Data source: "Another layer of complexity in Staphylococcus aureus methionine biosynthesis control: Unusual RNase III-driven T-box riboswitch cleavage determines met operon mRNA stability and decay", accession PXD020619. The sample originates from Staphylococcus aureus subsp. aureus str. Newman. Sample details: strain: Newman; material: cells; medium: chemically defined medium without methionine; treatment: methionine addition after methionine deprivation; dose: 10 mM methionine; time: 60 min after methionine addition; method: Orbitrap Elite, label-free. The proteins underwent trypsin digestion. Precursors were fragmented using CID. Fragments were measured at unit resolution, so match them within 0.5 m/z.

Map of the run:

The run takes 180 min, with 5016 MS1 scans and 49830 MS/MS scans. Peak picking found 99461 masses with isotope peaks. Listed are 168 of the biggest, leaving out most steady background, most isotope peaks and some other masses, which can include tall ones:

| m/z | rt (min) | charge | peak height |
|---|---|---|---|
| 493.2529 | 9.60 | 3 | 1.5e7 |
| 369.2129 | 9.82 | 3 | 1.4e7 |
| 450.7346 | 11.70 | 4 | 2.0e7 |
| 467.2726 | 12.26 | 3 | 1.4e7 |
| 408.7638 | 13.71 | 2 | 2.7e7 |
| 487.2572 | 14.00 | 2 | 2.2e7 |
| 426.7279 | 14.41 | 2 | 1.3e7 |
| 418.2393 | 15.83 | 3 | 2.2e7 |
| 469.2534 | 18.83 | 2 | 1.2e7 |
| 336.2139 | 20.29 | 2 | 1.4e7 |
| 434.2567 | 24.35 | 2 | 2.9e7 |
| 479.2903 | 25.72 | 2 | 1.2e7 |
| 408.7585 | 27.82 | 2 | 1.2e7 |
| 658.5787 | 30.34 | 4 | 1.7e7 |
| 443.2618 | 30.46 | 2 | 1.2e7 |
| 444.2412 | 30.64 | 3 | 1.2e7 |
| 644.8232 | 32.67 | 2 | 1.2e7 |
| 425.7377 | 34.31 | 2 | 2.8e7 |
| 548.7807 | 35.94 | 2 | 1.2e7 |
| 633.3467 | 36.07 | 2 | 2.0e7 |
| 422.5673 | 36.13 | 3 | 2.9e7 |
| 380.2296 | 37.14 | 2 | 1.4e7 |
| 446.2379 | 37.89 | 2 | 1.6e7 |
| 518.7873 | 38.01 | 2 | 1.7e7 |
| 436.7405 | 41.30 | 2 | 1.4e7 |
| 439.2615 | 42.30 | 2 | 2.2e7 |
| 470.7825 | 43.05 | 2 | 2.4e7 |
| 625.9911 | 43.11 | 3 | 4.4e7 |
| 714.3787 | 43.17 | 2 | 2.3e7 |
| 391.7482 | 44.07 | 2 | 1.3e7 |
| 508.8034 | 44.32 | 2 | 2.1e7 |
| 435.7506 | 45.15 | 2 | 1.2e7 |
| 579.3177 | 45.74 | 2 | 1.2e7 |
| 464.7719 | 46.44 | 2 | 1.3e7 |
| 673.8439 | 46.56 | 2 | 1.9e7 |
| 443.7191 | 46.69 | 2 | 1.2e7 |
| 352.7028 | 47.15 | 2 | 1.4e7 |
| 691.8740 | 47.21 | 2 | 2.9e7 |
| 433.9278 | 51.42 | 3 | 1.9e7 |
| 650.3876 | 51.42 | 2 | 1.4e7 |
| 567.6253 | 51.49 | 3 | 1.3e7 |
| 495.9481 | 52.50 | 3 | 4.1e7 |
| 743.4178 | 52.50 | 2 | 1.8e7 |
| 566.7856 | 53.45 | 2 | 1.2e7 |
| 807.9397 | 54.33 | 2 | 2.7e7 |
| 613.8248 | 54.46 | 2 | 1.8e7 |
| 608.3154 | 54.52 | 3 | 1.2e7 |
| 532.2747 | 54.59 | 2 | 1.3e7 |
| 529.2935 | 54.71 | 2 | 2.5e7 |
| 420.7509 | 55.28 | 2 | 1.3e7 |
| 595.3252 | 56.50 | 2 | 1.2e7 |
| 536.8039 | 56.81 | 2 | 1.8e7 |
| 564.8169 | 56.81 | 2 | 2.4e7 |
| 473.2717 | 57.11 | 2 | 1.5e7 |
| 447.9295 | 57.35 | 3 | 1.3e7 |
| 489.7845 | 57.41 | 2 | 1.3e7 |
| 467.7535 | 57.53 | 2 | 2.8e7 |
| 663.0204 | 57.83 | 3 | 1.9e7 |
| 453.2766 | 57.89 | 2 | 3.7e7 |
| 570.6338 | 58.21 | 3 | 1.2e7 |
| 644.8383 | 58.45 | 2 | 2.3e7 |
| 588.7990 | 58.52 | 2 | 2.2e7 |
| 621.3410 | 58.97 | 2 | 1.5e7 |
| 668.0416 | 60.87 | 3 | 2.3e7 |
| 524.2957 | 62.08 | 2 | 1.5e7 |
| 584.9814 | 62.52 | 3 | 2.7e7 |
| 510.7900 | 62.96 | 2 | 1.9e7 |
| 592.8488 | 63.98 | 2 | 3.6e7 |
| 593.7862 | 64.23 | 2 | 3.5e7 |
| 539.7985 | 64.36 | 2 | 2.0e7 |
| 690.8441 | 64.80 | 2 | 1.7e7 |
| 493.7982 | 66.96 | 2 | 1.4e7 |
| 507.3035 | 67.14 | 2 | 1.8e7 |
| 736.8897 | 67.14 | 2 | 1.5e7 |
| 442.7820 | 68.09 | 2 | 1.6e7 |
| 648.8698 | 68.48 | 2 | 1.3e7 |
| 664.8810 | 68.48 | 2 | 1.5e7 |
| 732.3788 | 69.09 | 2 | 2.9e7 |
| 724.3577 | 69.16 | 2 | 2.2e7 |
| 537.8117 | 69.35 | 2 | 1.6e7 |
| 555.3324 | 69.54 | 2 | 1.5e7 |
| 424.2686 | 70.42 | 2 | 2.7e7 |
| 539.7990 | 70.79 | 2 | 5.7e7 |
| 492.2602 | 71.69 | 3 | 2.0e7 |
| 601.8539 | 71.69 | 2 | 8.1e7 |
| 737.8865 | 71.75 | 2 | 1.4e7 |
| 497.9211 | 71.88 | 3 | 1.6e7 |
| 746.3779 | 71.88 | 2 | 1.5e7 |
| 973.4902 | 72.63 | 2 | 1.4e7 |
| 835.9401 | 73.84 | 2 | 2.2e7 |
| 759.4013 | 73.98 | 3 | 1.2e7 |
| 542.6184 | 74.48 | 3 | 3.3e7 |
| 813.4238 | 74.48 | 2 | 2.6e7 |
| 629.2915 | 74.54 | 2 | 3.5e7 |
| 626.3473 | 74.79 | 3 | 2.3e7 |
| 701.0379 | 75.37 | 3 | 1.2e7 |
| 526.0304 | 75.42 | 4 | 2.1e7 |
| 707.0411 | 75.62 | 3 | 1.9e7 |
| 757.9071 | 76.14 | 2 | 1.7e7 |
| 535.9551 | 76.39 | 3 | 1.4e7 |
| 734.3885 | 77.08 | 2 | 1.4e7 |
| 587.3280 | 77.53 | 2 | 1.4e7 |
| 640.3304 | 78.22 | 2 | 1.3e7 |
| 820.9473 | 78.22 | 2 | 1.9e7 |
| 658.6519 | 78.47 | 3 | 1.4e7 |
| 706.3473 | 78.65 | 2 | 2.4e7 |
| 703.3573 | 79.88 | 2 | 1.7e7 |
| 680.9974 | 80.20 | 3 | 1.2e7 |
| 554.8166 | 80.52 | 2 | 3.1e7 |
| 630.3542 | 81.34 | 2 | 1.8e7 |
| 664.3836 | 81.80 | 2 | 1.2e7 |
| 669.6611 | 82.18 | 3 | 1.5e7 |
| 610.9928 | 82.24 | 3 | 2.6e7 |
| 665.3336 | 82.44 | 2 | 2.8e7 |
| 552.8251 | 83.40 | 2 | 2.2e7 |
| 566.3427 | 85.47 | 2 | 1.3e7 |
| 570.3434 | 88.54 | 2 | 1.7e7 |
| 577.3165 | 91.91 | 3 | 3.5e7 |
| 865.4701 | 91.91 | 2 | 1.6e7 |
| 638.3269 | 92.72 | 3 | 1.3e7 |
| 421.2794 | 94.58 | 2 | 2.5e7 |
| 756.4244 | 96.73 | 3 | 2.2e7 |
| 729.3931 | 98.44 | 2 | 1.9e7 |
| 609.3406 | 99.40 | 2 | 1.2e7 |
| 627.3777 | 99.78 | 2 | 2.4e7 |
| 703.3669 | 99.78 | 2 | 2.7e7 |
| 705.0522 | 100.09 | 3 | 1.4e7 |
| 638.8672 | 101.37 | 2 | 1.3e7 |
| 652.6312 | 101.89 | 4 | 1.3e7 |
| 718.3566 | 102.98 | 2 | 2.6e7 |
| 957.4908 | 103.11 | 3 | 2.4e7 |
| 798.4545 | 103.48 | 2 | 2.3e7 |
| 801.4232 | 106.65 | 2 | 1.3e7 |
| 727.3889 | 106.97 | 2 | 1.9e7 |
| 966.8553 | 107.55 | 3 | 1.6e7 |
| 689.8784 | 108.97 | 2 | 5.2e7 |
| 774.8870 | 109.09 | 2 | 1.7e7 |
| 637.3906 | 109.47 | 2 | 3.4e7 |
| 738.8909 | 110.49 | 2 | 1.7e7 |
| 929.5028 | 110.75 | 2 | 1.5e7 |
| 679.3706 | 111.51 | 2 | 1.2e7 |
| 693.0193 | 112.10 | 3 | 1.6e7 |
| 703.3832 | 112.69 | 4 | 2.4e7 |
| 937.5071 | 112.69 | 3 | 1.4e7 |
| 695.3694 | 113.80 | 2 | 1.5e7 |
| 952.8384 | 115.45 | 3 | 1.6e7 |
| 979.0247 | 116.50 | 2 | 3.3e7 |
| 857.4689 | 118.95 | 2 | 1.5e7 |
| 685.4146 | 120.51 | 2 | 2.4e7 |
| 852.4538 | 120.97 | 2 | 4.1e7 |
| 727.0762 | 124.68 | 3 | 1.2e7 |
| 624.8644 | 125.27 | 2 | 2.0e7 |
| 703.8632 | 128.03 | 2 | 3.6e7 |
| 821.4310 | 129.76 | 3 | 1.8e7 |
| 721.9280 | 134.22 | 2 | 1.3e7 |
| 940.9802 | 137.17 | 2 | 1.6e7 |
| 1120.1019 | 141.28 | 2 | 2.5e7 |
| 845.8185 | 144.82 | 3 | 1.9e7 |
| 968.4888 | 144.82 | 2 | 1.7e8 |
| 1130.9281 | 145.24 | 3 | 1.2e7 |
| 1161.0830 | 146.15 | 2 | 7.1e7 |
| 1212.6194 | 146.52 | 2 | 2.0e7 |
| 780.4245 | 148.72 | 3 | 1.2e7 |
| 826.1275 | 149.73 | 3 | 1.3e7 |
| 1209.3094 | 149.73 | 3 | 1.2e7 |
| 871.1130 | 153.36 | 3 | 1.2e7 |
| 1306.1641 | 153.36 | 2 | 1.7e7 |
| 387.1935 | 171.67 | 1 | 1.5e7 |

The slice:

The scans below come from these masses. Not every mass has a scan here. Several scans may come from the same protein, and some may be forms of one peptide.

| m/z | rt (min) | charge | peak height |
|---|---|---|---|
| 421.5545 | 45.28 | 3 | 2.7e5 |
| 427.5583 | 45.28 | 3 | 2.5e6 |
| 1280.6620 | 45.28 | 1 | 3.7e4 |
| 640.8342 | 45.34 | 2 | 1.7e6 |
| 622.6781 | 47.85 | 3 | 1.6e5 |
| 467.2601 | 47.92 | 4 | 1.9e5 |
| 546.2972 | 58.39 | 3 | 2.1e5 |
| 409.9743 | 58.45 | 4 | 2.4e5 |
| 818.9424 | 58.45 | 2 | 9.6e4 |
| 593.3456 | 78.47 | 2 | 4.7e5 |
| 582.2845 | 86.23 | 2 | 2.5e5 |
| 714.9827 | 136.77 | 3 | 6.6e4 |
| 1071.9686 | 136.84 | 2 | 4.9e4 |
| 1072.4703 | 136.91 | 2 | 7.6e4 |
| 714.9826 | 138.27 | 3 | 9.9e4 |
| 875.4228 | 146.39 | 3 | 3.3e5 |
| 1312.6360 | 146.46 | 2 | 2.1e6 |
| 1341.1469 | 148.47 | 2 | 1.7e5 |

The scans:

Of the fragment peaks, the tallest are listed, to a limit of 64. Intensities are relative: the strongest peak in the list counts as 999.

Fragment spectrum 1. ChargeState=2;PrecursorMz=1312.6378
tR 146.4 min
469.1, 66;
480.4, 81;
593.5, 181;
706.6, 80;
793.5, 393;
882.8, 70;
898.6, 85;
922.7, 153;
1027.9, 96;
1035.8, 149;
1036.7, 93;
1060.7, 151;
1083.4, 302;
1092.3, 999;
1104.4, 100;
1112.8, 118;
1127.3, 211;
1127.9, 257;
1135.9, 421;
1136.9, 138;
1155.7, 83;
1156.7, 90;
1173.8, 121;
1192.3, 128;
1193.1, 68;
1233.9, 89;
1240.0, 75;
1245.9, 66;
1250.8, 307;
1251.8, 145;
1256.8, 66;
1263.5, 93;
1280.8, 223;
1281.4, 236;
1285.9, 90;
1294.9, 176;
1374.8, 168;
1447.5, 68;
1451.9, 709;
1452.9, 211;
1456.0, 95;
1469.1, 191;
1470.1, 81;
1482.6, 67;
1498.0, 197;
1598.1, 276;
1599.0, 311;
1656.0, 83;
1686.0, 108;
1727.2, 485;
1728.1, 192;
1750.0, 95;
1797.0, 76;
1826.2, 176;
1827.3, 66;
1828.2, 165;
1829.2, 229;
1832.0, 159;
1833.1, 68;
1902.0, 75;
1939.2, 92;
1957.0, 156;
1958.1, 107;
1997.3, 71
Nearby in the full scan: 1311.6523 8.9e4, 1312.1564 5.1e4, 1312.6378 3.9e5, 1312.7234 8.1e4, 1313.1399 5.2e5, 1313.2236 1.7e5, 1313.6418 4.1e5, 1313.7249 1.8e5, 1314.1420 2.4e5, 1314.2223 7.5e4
Peak assignments:
1092.3: y19++
1451.9: y13-NH3
1727.2: y15
1135.9: y20++
793.5: y7
1599.0: y14 13C
1250.8: y11
1083.4: y19-H2O++
1598.1: y14
1829.2: y16 13C
1452.9: y13-NH3 13C
1728.1: y15 13C
1469.1: y13
593.5: y5
1374.8: b12
1828.2: y16
1832.0: b16
1957.0: y17
922.7: y8
1035.8: y9
1251.8: y11 13C
1192.3: y21++
1686.0: b15-NH3
1958.1: y17 13C
1036.7: y9 13C
1156.7: b10
1233.9: y11-NH3
898.6: b8
1470.1: y13 13C
480.4: y4
706.6: y6
1902.0: b17-NH3
1833.1: b16 13C
Proposed peptide: LQISPEETEEM(ox)ANTLESILDFAK
Assignment confidence: secure, 99%
Competing matches: none found
From: Aspartyl/glutamyl-tRNA(Asn/Gln) amidotransferase subunit C (gatC, A6QIC9)

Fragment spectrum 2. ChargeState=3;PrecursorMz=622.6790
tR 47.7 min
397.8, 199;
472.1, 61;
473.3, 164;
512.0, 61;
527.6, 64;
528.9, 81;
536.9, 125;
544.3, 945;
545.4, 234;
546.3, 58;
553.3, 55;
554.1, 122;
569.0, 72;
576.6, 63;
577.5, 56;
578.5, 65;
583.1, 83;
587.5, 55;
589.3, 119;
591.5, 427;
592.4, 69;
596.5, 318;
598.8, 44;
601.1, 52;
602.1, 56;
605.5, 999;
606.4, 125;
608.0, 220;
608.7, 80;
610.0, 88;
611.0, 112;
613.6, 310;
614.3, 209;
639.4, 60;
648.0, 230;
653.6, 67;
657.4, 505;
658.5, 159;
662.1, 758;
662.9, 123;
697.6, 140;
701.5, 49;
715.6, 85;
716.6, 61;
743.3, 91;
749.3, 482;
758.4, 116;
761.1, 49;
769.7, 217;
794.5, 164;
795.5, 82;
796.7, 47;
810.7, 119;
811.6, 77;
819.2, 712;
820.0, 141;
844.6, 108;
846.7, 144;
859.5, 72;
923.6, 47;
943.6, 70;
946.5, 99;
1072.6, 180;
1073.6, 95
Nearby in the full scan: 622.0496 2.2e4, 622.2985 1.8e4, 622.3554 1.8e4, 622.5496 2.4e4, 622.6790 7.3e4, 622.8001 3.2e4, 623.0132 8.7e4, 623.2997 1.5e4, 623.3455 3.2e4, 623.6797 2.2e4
Peak assignments:
605.5: b10++
544.3: y5
662.1: b11++
819.2: y14++
657.4: y6
596.5: b10-H2O++
545.4: y5 13C
769.7: y13++
397.8: y7++
1072.6: b9
794.5: y7
473.3: y4
658.5: y6 13C
846.7: b15++
697.6: b12++
536.9: b9++
589.3: y15+++
844.6: b7
1073.6: b9 13C
795.5: y7 13C
943.6: b8
576.6: y10++
512.0: y9++
639.4: y6-H2O
923.6: y8
Proposed peptide: TKVTREEVEHIANLAR
Assignment confidence: secure, 99%
Competing matches: none found
From: Aspartyl/glutamyl-tRNA(Asn/Gln) amidotransferase subunit C (gatC, A6QIC9)

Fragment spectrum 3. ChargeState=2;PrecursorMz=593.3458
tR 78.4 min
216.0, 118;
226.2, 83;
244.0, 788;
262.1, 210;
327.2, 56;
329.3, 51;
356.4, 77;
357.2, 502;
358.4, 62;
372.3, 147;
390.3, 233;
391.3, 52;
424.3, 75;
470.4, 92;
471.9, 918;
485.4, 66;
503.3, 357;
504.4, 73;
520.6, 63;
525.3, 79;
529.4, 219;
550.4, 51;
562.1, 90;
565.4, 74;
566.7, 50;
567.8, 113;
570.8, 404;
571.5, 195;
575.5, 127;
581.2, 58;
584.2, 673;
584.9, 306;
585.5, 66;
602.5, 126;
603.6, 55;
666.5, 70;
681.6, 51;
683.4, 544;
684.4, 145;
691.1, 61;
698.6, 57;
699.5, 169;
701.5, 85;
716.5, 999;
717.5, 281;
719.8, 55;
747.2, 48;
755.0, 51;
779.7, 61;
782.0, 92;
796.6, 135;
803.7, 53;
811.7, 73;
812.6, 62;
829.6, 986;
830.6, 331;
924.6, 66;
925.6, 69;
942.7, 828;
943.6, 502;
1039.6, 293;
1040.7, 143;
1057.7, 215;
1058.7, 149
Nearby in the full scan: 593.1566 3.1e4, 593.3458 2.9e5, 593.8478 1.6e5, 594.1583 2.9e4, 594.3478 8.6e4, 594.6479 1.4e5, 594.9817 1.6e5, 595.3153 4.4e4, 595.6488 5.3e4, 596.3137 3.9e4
Peak assignments:
471.9: y8++
942.7: y8
244.0: b2
943.6: y8 13C
1039.6: b9
529.4: y9++
1057.7: y9
699.5: b6
1058.7: y9 13C
372.3: b3
1040.7: b9 13C
796.6: y7-H2O
602.5: y5
216.0: a2
470.4: y4-NH3
701.5: y6
226.2: b2-H2O
356.4: y3-H2O
925.6: y8-NH3
924.6: y8-H2O
485.4: b4
603.6: y5 13C
Proposed peptide: QDKLVDINIK
Assignment confidence: probable, 95%
Competing matches: none found
From: Uncharacterized protein (A0A6G7QQ94)

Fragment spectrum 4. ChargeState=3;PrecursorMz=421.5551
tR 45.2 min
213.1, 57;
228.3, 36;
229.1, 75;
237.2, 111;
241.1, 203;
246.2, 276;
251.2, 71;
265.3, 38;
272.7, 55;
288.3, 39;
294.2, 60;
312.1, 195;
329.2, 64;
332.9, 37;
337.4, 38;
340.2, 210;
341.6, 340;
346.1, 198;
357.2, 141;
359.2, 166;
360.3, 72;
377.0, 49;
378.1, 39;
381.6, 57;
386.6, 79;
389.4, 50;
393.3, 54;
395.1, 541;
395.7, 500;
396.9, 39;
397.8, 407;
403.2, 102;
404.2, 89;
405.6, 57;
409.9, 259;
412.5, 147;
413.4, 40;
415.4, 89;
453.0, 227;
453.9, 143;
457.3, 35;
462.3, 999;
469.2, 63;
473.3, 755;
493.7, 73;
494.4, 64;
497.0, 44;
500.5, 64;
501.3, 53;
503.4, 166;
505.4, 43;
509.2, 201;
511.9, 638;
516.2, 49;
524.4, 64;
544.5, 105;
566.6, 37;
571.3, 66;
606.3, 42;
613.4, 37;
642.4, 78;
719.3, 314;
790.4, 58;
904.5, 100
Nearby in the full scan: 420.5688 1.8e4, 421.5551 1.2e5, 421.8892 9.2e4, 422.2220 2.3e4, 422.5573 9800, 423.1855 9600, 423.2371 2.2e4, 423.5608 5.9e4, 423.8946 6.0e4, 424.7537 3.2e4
Peak assignments:
462.3: y8++
473.3: y4
511.9: y9++
395.7: b7++
397.8: y7++
341.6: y9+++
719.3: b6
246.2: y2
453.0: b8++
340.2: b3
241.1: b2
509.2: b9++
312.1: a3
359.2: y3
237.2: y4++
544.5: y5
904.5: b8
229.1: y2-NH3
329.2: y6++
469.2: b4
790.4: b7
213.1: a2
272.7: y5++
606.3: b5
Proposed peptide: EE(-h2o)VEHIANLAR
Assignment confidence: uncertain, 45%
Competing matches: E(-h2o)EVEHIANLAR [uncertain, 45%]
The site of the modification is ambiguous.
From: Aspartyl/glutamyl-tRNA(Asn/Gln) amidotransferase subunit C (gatC, A6QIC9)

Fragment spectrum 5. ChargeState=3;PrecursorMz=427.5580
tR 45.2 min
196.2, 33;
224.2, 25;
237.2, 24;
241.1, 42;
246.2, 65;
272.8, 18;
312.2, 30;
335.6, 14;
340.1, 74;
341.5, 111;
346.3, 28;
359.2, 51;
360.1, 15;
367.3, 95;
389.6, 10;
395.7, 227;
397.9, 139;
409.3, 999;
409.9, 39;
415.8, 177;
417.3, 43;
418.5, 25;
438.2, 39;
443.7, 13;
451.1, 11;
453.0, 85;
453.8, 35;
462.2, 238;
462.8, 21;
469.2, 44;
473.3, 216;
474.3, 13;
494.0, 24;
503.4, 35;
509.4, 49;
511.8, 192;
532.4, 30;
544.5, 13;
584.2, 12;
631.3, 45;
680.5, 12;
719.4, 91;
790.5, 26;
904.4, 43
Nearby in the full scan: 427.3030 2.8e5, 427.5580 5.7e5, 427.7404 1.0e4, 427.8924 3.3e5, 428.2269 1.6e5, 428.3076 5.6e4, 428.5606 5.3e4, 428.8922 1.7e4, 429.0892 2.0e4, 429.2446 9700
Compared with scan 2, the neutral mass is about 585.36 Da lighter. Recurring here: scan 2's y4, y7++ and y9++.
Peak assignments:
462.2: y8++ or b8++
395.7: b7-H2O++
473.3: y4
511.8: y9++
397.9: y7++
719.4: b6-H2O
453.0: b8-H2O++
340.1: b3-H2O
246.2: y2
359.2: y3
509.4: b9-H2O++
469.2: b4-H2O
904.4: b8-H2O
241.1: b2-H2O
237.2: y4++
360.1: y3 13C
474.3: y4 13C
Proposed peptide: EEVEHIANLAR
Assignment confidence: secure, 99%
Competing matches: none found
From: Aspartyl/glutamyl-tRNA(Asn/Gln) amidotransferase subunit C (gatC, A6QIC9)

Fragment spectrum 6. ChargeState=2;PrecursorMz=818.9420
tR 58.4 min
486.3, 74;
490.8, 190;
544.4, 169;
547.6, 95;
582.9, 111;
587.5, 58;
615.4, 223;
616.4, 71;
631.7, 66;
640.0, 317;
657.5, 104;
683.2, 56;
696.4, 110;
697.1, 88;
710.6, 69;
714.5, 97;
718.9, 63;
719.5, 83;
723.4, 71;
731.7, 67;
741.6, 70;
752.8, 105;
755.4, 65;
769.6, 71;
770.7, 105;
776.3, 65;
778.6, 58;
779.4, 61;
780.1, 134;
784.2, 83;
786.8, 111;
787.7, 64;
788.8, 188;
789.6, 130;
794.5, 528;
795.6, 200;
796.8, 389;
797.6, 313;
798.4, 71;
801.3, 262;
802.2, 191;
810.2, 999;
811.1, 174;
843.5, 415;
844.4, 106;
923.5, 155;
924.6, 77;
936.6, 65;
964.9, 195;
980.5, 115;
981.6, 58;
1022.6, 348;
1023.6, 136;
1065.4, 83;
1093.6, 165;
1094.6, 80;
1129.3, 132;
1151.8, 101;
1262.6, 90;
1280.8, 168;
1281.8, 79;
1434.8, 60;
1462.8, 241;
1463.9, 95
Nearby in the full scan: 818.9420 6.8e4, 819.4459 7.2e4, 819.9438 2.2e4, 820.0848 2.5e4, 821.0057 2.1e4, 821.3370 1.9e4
Compared with scan 2, the neutral mass is about 229.15 Da lighter. Recurring here: scan 2's y5, y6, y7, y8 and y13++. Moved by the same mass, divided by the ion's charge: that scan's b7 to 615.4 (b5 here), b8 to 714.5 (b6 here), b9 to 843.5 (b7 here), b10++ to 490.8 (b8++ here), b11++ to 547.6 (b9++ here).
Peak assignments:
810.2: precursor-H2O++
794.5: y7
843.5: b7
1022.6: y9
640.0: b11++
1462.8: b13
615.4: b5
795.6: y7 13C
490.8: b8++
544.4: y5
1280.8: y11
1093.6: b9
923.5: y8
1023.6: y9 13C
980.5: b8
582.9: b10++
696.4: b6-H2O
844.4: b7 13C
657.5: y6
1151.8: y10
714.5: b6
1463.9: b13 13C
547.6: b9++
1262.6: y11-H2O
1094.6: b9 13C
1281.8: y11 13C
924.6: y8 13C
486.3: b4
769.6: y13++
616.4: b5 13C
718.9: y12++
1434.8: a13
587.5: a5
981.6: b8 13C
Proposed peptide: VTREEVEHIANLAR
Assignment confidence: secure, 99%
Competing matches: none found
From: Aspartyl/glutamyl-tRNA(Asn/Gln) amidotransferase subunit C (gatC, A6QIC9)

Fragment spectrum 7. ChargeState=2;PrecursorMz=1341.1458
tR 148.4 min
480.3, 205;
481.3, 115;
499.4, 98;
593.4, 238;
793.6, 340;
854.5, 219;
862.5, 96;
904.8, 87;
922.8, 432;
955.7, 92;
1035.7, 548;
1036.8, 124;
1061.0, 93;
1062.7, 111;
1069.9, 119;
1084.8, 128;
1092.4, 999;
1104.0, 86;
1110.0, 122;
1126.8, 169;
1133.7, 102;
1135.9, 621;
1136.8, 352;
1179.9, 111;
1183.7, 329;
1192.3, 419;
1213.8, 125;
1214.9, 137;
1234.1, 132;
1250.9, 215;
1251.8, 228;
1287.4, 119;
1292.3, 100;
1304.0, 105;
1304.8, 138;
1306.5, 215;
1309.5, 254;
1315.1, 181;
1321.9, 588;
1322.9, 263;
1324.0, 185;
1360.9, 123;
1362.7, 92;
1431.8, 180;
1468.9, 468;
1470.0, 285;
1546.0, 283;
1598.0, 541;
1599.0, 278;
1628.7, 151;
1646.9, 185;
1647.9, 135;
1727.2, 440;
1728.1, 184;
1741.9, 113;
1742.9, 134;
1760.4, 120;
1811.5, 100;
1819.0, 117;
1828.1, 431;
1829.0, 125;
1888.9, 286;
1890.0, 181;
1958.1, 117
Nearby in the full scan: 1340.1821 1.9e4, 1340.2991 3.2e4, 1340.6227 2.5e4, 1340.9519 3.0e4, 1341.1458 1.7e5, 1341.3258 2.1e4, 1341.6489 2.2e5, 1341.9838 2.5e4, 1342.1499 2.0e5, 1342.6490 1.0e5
Compared with scan 1, the neutral mass is about 57.02 Da heavier. Shared peaks include scan 1's y11, y13, y14, y15, y16, y19++, y20++ and y21++. Moved by the same mass: that scan's b8 to 955.7, b10 to 1213.8, b12 to 1431.8, b16 to 1888.9.
Peak assignments:
1092.4: y19++
1135.9: y20++
1321.9: y12
1035.7: y9
1598.0: y14
1468.9: y13
1727.2: y15
922.8: y8
1828.1: y16
1192.3: y21++
793.6: y7
1888.9: b16
1470.0: y13 13C
1546.0: b13
1599.0: y14 13C
1322.9: y12 13C
593.4: y5
854.5: b7
1250.9: y11
480.3: y4
1646.9: b14
1728.1: y15 13C
1890.0: b16 13C
1431.8: b12
1628.7: b14-H2O
1304.8: y12-NH3
1647.9: b14 13C
1742.9: b15-NH3
1084.8: b9
1213.8: b10
1829.0: y16 13C
1036.8: y9 13C
1360.9: b11
1958.1: b17-H2O
1741.9: b15-H2O
499.4: b4
955.7: b8
904.8: y8-H2O
Proposed peptide: (cam)-LQISPEETEEM(ox)ANTLESILDFAK
Assignment confidence: favoured, 65%
Competing matches: none found
From: Aspartyl/glutamyl-tRNA(Asn/Gln) amidotransferase subunit C (gatC, A6QIC9), if the peptide is right

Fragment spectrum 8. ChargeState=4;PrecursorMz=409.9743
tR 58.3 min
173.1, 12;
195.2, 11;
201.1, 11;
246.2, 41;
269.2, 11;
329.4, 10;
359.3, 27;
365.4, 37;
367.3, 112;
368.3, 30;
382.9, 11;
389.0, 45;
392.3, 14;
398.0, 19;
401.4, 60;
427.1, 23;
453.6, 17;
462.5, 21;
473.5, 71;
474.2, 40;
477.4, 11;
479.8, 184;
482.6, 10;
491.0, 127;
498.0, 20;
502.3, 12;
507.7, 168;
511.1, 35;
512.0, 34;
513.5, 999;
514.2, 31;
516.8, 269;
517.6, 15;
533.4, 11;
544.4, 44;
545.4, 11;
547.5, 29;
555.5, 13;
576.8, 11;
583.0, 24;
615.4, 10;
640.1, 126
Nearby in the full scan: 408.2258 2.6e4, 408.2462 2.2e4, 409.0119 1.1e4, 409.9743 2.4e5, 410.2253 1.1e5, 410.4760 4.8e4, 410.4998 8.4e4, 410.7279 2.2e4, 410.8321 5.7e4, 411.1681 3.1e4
Same neutral mass as scan 6, at another charge and at about the same time. The peaks in common include scan 6's b8++, b9++, b10++, b11++ and y5.
Peak assignments:
513.5: y13+++
479.8: y12+++
507.7: y13-H2O+++ or y13-NH3+++
491.0: b8++
640.1: b11++
473.5: y4
544.4: y5
246.2: y2
547.5: b9++
359.3: y3
583.0: b10++
462.5: y8++
545.4: y5 13C
Proposed peptide: VTREEVEHIANLAR
Assignment confidence: secure, 99%
Competing matches: none found
From: Aspartyl/glutamyl-tRNA(Asn/Gln) amidotransferase subunit C (gatC, A6QIC9)

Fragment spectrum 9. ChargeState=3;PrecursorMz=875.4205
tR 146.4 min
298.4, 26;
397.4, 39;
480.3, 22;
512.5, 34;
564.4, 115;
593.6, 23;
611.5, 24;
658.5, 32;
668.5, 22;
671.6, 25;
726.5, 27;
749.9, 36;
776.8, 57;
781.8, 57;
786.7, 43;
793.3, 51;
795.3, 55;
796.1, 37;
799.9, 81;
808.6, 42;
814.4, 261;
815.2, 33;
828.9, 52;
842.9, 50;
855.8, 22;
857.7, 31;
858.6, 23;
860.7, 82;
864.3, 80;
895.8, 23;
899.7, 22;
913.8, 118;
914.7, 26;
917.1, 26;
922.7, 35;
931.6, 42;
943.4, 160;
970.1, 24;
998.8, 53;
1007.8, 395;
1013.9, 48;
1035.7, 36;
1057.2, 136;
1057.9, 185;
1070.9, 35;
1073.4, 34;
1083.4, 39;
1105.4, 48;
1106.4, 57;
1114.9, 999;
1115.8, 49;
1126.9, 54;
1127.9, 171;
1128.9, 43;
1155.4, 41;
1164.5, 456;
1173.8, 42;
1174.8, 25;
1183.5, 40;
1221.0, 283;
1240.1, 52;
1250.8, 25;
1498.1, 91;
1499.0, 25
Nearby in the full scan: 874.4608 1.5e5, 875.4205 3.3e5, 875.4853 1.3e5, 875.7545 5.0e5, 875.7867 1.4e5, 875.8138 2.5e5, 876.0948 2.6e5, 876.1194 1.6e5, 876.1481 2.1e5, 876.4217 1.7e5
Same neutral mass as scan 1, in a different charge state and at about the same time. Recurring here: scan 1's y4, y7, y9 and y11.
Peak assignments:
1007.8: b18-H2O++
799.9: y14++
793.3: y7
397.4: y7++
1035.7: y9
1250.8: y11
480.3: y4
668.5: b6
Proposed peptide: LQISPEETEEM(ox)ANTLESILDFAK
Assignment confidence: probable, 90%
Competing matches: none found
From: Aspartyl/glutamyl-tRNA(Asn/Gln) amidotransferase subunit C (gatC, A6QIC9)

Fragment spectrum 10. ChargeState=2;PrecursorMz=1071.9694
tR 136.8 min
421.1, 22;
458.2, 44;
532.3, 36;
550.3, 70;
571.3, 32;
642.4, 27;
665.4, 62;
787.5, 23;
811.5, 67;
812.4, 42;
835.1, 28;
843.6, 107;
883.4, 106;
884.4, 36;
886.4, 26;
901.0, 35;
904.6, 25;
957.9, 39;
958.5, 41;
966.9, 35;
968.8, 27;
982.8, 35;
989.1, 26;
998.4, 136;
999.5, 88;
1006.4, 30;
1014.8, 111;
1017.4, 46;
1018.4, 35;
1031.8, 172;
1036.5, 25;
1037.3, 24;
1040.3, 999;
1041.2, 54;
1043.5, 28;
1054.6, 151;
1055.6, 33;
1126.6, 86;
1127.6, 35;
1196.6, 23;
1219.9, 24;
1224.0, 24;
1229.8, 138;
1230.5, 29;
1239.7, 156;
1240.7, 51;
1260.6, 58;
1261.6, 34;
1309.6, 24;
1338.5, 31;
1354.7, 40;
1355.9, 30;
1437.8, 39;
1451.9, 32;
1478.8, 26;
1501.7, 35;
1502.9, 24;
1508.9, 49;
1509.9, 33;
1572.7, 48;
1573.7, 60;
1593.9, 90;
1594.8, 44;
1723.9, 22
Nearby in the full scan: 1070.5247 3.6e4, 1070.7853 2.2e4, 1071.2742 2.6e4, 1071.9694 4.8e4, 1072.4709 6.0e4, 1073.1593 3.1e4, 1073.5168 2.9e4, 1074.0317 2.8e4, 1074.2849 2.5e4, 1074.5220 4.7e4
Peak assignments:
1239.7: y10
998.4: y8
1014.8: y17++
843.6: y14++
883.4: y7
1593.9: b14
999.5: y8 13C
1126.6: y9
550.3: y4
665.4: y5
1260.6: b11
1240.7: y10 13C
1572.7: y13
1017.4: b9
458.2: b4
1594.8: b14 13C
812.4: y6
1354.7: y11
532.3: y4-H2O
884.4: y7 13C
1501.7: y12
901.0: y15++
1018.4: b9 13C
1261.6: b11 13C
571.3: b5
1355.9: y11 13C
642.4: b6
1478.8: b13
886.4: b8-H2O
904.6: b8
421.1: y3
Proposed peptide: DINDIAM(ox)DLKDAFDENC(cam)K
Assignment confidence: secure, 99%
Competing matches: none found
From: Bacilliredoxin SAV1428 (SAV1428, Q99U60)

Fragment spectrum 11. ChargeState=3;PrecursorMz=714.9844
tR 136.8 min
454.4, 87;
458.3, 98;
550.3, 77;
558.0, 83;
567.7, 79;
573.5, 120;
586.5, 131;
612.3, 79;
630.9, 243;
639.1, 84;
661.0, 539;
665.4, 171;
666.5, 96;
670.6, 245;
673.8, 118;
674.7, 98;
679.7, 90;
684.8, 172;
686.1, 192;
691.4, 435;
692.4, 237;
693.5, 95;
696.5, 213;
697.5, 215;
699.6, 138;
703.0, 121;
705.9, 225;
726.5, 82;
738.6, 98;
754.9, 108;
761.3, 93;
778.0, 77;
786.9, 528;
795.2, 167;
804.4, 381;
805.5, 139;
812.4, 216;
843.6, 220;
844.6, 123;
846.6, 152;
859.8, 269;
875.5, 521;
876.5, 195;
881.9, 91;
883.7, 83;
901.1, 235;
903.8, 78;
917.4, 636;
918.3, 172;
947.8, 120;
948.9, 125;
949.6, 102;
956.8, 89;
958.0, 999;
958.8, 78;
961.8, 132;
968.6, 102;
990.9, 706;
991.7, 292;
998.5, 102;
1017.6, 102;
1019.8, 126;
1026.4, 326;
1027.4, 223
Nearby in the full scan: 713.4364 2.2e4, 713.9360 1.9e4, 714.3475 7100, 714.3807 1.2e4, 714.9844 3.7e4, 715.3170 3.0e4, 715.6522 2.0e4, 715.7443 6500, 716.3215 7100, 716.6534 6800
The same neutral mass as scan 10, at another charge and at about the same time. Recurring here: that scan's b4, b9, y4, y5, y6, y8, y14++ and y15++.
Peak assignments:
958.0: y16++
786.9: y13++
630.9: b11++
901.1: y15++
843.6: y14++
812.4: y6
665.4: y5
573.5: b10++
1017.6: b9
998.5: y8
458.3: b4
550.3: y4
778.0: y13-H2O++
Proposed peptide: DINDIAM(ox)DLKDAFDENC(cam)K
Assignment confidence: secure, 99%
Competing matches: none found
From: Bacilliredoxin SAV1428 (SAV1428, Q99U60)

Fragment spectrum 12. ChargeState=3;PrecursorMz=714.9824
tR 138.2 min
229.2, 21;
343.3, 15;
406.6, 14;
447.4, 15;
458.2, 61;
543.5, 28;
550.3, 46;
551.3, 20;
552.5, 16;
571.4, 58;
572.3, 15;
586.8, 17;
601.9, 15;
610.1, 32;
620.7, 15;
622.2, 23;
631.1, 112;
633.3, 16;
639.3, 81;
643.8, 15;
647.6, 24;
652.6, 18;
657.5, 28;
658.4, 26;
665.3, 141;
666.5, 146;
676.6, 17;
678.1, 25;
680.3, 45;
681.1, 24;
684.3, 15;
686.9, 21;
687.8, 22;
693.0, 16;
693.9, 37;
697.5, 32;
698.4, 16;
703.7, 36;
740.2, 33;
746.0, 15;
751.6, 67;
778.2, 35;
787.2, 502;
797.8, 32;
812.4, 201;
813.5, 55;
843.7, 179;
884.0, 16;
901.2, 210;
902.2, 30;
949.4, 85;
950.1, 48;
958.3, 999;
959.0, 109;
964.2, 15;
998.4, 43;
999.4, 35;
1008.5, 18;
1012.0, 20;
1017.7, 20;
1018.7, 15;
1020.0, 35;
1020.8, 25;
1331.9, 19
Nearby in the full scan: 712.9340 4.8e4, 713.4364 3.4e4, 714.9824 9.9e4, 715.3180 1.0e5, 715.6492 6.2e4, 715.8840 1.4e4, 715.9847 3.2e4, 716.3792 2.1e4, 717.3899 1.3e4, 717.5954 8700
Same neutral mass as scan 10, at another charge. Recurring here: that scan's b4, b5, y4, y5, y6, y8, y14++ and y15++.
Peak assignments:
958.3: y16++
787.2: y13++
901.2: y15++
812.4: y6
843.7: y14++
666.5: b12++
665.3: y5
631.1: b11++
949.4: y16-NH3++ or y16-H2O++
639.3: y16+++
751.6: y12++
458.2: b4
571.4: b5
813.5: y6 13C
550.3: y4
998.4: y8
999.4: y8 13C
740.2: b13++
657.5: b12-H2O++
678.1: y11++
229.2: b2
551.3: y4 13C
572.3: b5 13C
Proposed peptide: DINDIAM(ox)DLKDAFDENC(cam)K
Assignment confidence: secure, 99%
Competing matches: none found
From: Bacilliredoxin SAV1428 (SAV1428, Q99U60)

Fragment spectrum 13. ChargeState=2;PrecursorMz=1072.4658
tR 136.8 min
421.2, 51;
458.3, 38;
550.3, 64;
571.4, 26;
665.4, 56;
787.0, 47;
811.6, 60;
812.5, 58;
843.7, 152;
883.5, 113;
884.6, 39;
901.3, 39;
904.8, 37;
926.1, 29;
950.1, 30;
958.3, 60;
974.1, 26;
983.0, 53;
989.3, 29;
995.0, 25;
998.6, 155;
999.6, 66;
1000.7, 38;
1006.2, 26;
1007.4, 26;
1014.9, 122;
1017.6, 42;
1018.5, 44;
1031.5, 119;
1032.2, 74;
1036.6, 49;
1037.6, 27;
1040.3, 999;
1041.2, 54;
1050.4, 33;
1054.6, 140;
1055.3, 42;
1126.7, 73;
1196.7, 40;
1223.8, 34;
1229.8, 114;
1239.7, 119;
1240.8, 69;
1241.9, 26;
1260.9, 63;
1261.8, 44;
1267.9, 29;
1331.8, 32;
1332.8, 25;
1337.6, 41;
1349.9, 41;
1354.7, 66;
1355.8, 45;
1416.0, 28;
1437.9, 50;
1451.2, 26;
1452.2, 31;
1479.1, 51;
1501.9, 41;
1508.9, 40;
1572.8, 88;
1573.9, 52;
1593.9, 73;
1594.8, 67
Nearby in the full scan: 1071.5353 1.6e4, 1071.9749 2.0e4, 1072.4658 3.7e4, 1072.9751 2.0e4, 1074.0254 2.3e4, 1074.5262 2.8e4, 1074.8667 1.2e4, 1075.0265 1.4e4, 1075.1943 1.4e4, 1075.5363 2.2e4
Peak assignments:
998.6: y8
843.7: y14++
1014.9: y17++
1239.7: y10
883.5: y7
1572.8: y13
1593.9: b14
1126.7: y9
1240.8: y10 13C
1594.8: b14 13C
1354.7: y11
550.3: y4
812.5: y6
665.4: y5
1573.9: y13 13C
421.2: y3
787.0: y13++
1355.8: y11 13C
1017.6: b9
1501.9: y12
884.6: y7 13C
458.3: b4
1331.8: b12
571.4: b5
1332.8: b12 13C
Proposed peptide: DINDIAM(ox)DLKDAFDENC(cam)K via the M+1 peak
Assignment confidence: favoured, 70%
Competing matches: DIN(deam)DIAM(ox)DLKDAFDENC(cam)K [outside chance, 20%]
A deamidated peptide is hard to tell from a heavier isotope of the unmodified one.
From: Bacilliredoxin SAV1428 (SAV1428, Q99U60)

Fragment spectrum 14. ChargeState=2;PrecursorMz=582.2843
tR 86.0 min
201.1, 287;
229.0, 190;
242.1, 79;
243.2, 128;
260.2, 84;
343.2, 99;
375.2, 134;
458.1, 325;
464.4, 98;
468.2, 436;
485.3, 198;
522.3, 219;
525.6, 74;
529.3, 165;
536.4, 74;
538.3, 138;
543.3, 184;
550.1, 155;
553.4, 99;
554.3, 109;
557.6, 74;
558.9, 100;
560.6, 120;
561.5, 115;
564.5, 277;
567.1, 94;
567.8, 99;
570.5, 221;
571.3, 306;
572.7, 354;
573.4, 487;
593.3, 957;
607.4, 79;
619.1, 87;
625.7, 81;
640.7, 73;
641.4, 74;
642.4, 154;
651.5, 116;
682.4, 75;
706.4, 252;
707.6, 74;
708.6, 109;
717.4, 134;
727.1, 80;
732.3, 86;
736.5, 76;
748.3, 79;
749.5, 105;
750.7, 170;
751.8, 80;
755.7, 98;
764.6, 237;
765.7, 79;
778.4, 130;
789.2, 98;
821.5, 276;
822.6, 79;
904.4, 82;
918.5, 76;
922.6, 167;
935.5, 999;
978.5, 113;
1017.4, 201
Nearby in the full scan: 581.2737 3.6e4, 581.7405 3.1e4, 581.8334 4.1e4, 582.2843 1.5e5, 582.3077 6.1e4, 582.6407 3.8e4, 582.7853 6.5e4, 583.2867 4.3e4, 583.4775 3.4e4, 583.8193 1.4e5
Compared with scan 10, the neutral mass is about 979.37 Da lighter. Shared peaks include scan 10's b4, b5, b6, b8 and b9. Shifted by that mass: that scan's y10 to 260.2 (y2 here), y11 to 375.2 (y3 here), y12 to 522.3 (y4 here), y13 to 593.3 (y5 here).
Peak assignments:
935.5: y8
593.3: y5
573.4: precursor-H2O++
468.2: y8++
458.1: b4
571.3: b5
201.1: a2
821.5: y7
706.4: y6
522.3: y4
1017.4: b9
229.0: b2
543.3: a5
642.4: b6
375.2: y3
554.3: b5-NH3
343.2: b3
789.2: b7
260.2: y2
904.4: b8
242.1: y2-H2O
822.6: y7 13C
918.5: y8-NH3
707.6: y6 13C
Proposed peptide: DINDIAM(ox)DLK
Assignment confidence: secure, 99%
Competing matches: none found
From: Bacilliredoxin SAV1428 (SAV1428, Q99U60)

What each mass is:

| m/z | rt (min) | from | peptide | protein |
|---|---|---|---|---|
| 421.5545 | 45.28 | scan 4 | EE(-h2o)VEHIANLAR (site uncertain) | gatC |
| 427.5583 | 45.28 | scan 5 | EEVEHIANLAR | gatC |
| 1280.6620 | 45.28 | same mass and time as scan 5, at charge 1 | EEVEHIANLAR | gatC |
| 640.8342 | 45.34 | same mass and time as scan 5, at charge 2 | EEVEHIANLAR | gatC |
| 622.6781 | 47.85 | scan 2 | TKVTREEVEHIANLAR | gatC |
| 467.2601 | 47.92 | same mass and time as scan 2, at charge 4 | TKVTREEVEHIANLAR | gatC |
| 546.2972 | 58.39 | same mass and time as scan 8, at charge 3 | VTREEVEHIANLAR | gatC |
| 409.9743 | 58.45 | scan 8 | VTREEVEHIANLAR | gatC |
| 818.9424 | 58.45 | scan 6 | VTREEVEHIANLAR | gatC |
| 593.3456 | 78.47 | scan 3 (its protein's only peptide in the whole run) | QDKLVDINIK | Uncharacterized protein (A0A6G7QQ94) (rests on one peptide) |
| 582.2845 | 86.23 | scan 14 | DINDIAM(ox)DLK | SAV1428 |
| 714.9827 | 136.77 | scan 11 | DINDIAM(ox)DLKDAFDENC(cam)K | SAV1428 |
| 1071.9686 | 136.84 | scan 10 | DINDIAM(ox)DLKDAFDENC(cam)K | SAV1428 |
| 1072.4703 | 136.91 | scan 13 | DINDIAM(ox)DLKDAFDENC(cam)K via the M+1 peak (uncertain) | SAV1428 |
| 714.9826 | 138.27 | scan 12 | DINDIAM(ox)DLKDAFDENC(cam)K | SAV1428 |
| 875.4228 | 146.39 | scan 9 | LQISPEETEEM(ox)ANTLESILDFAK | gatC |
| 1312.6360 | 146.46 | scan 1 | LQISPEETEEM(ox)ANTLESILDFAK | gatC |
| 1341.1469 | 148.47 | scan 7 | (cam)-LQISPEETEEM(ox)ANTLESILDFAK (uncertain) | gatC, if the peptide is right |

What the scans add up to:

- Scans 1, 2, 4, 5, 6, 8 and 9: 4 peptides of Aspartyl/glutamyl-tRNA(Asn/Gln) amidotransferase subunit C (gatC, A6QIC9). These scans cover residues 2-40 of its 100 residues. Scan 7 may belong here too.
- Scans 10, 11, 12, 13 and 14: 2 peptides of Bacilliredoxin SAV1428 (SAV1428, Q99U60). These scans cover residues 128-145 of its 145 residues.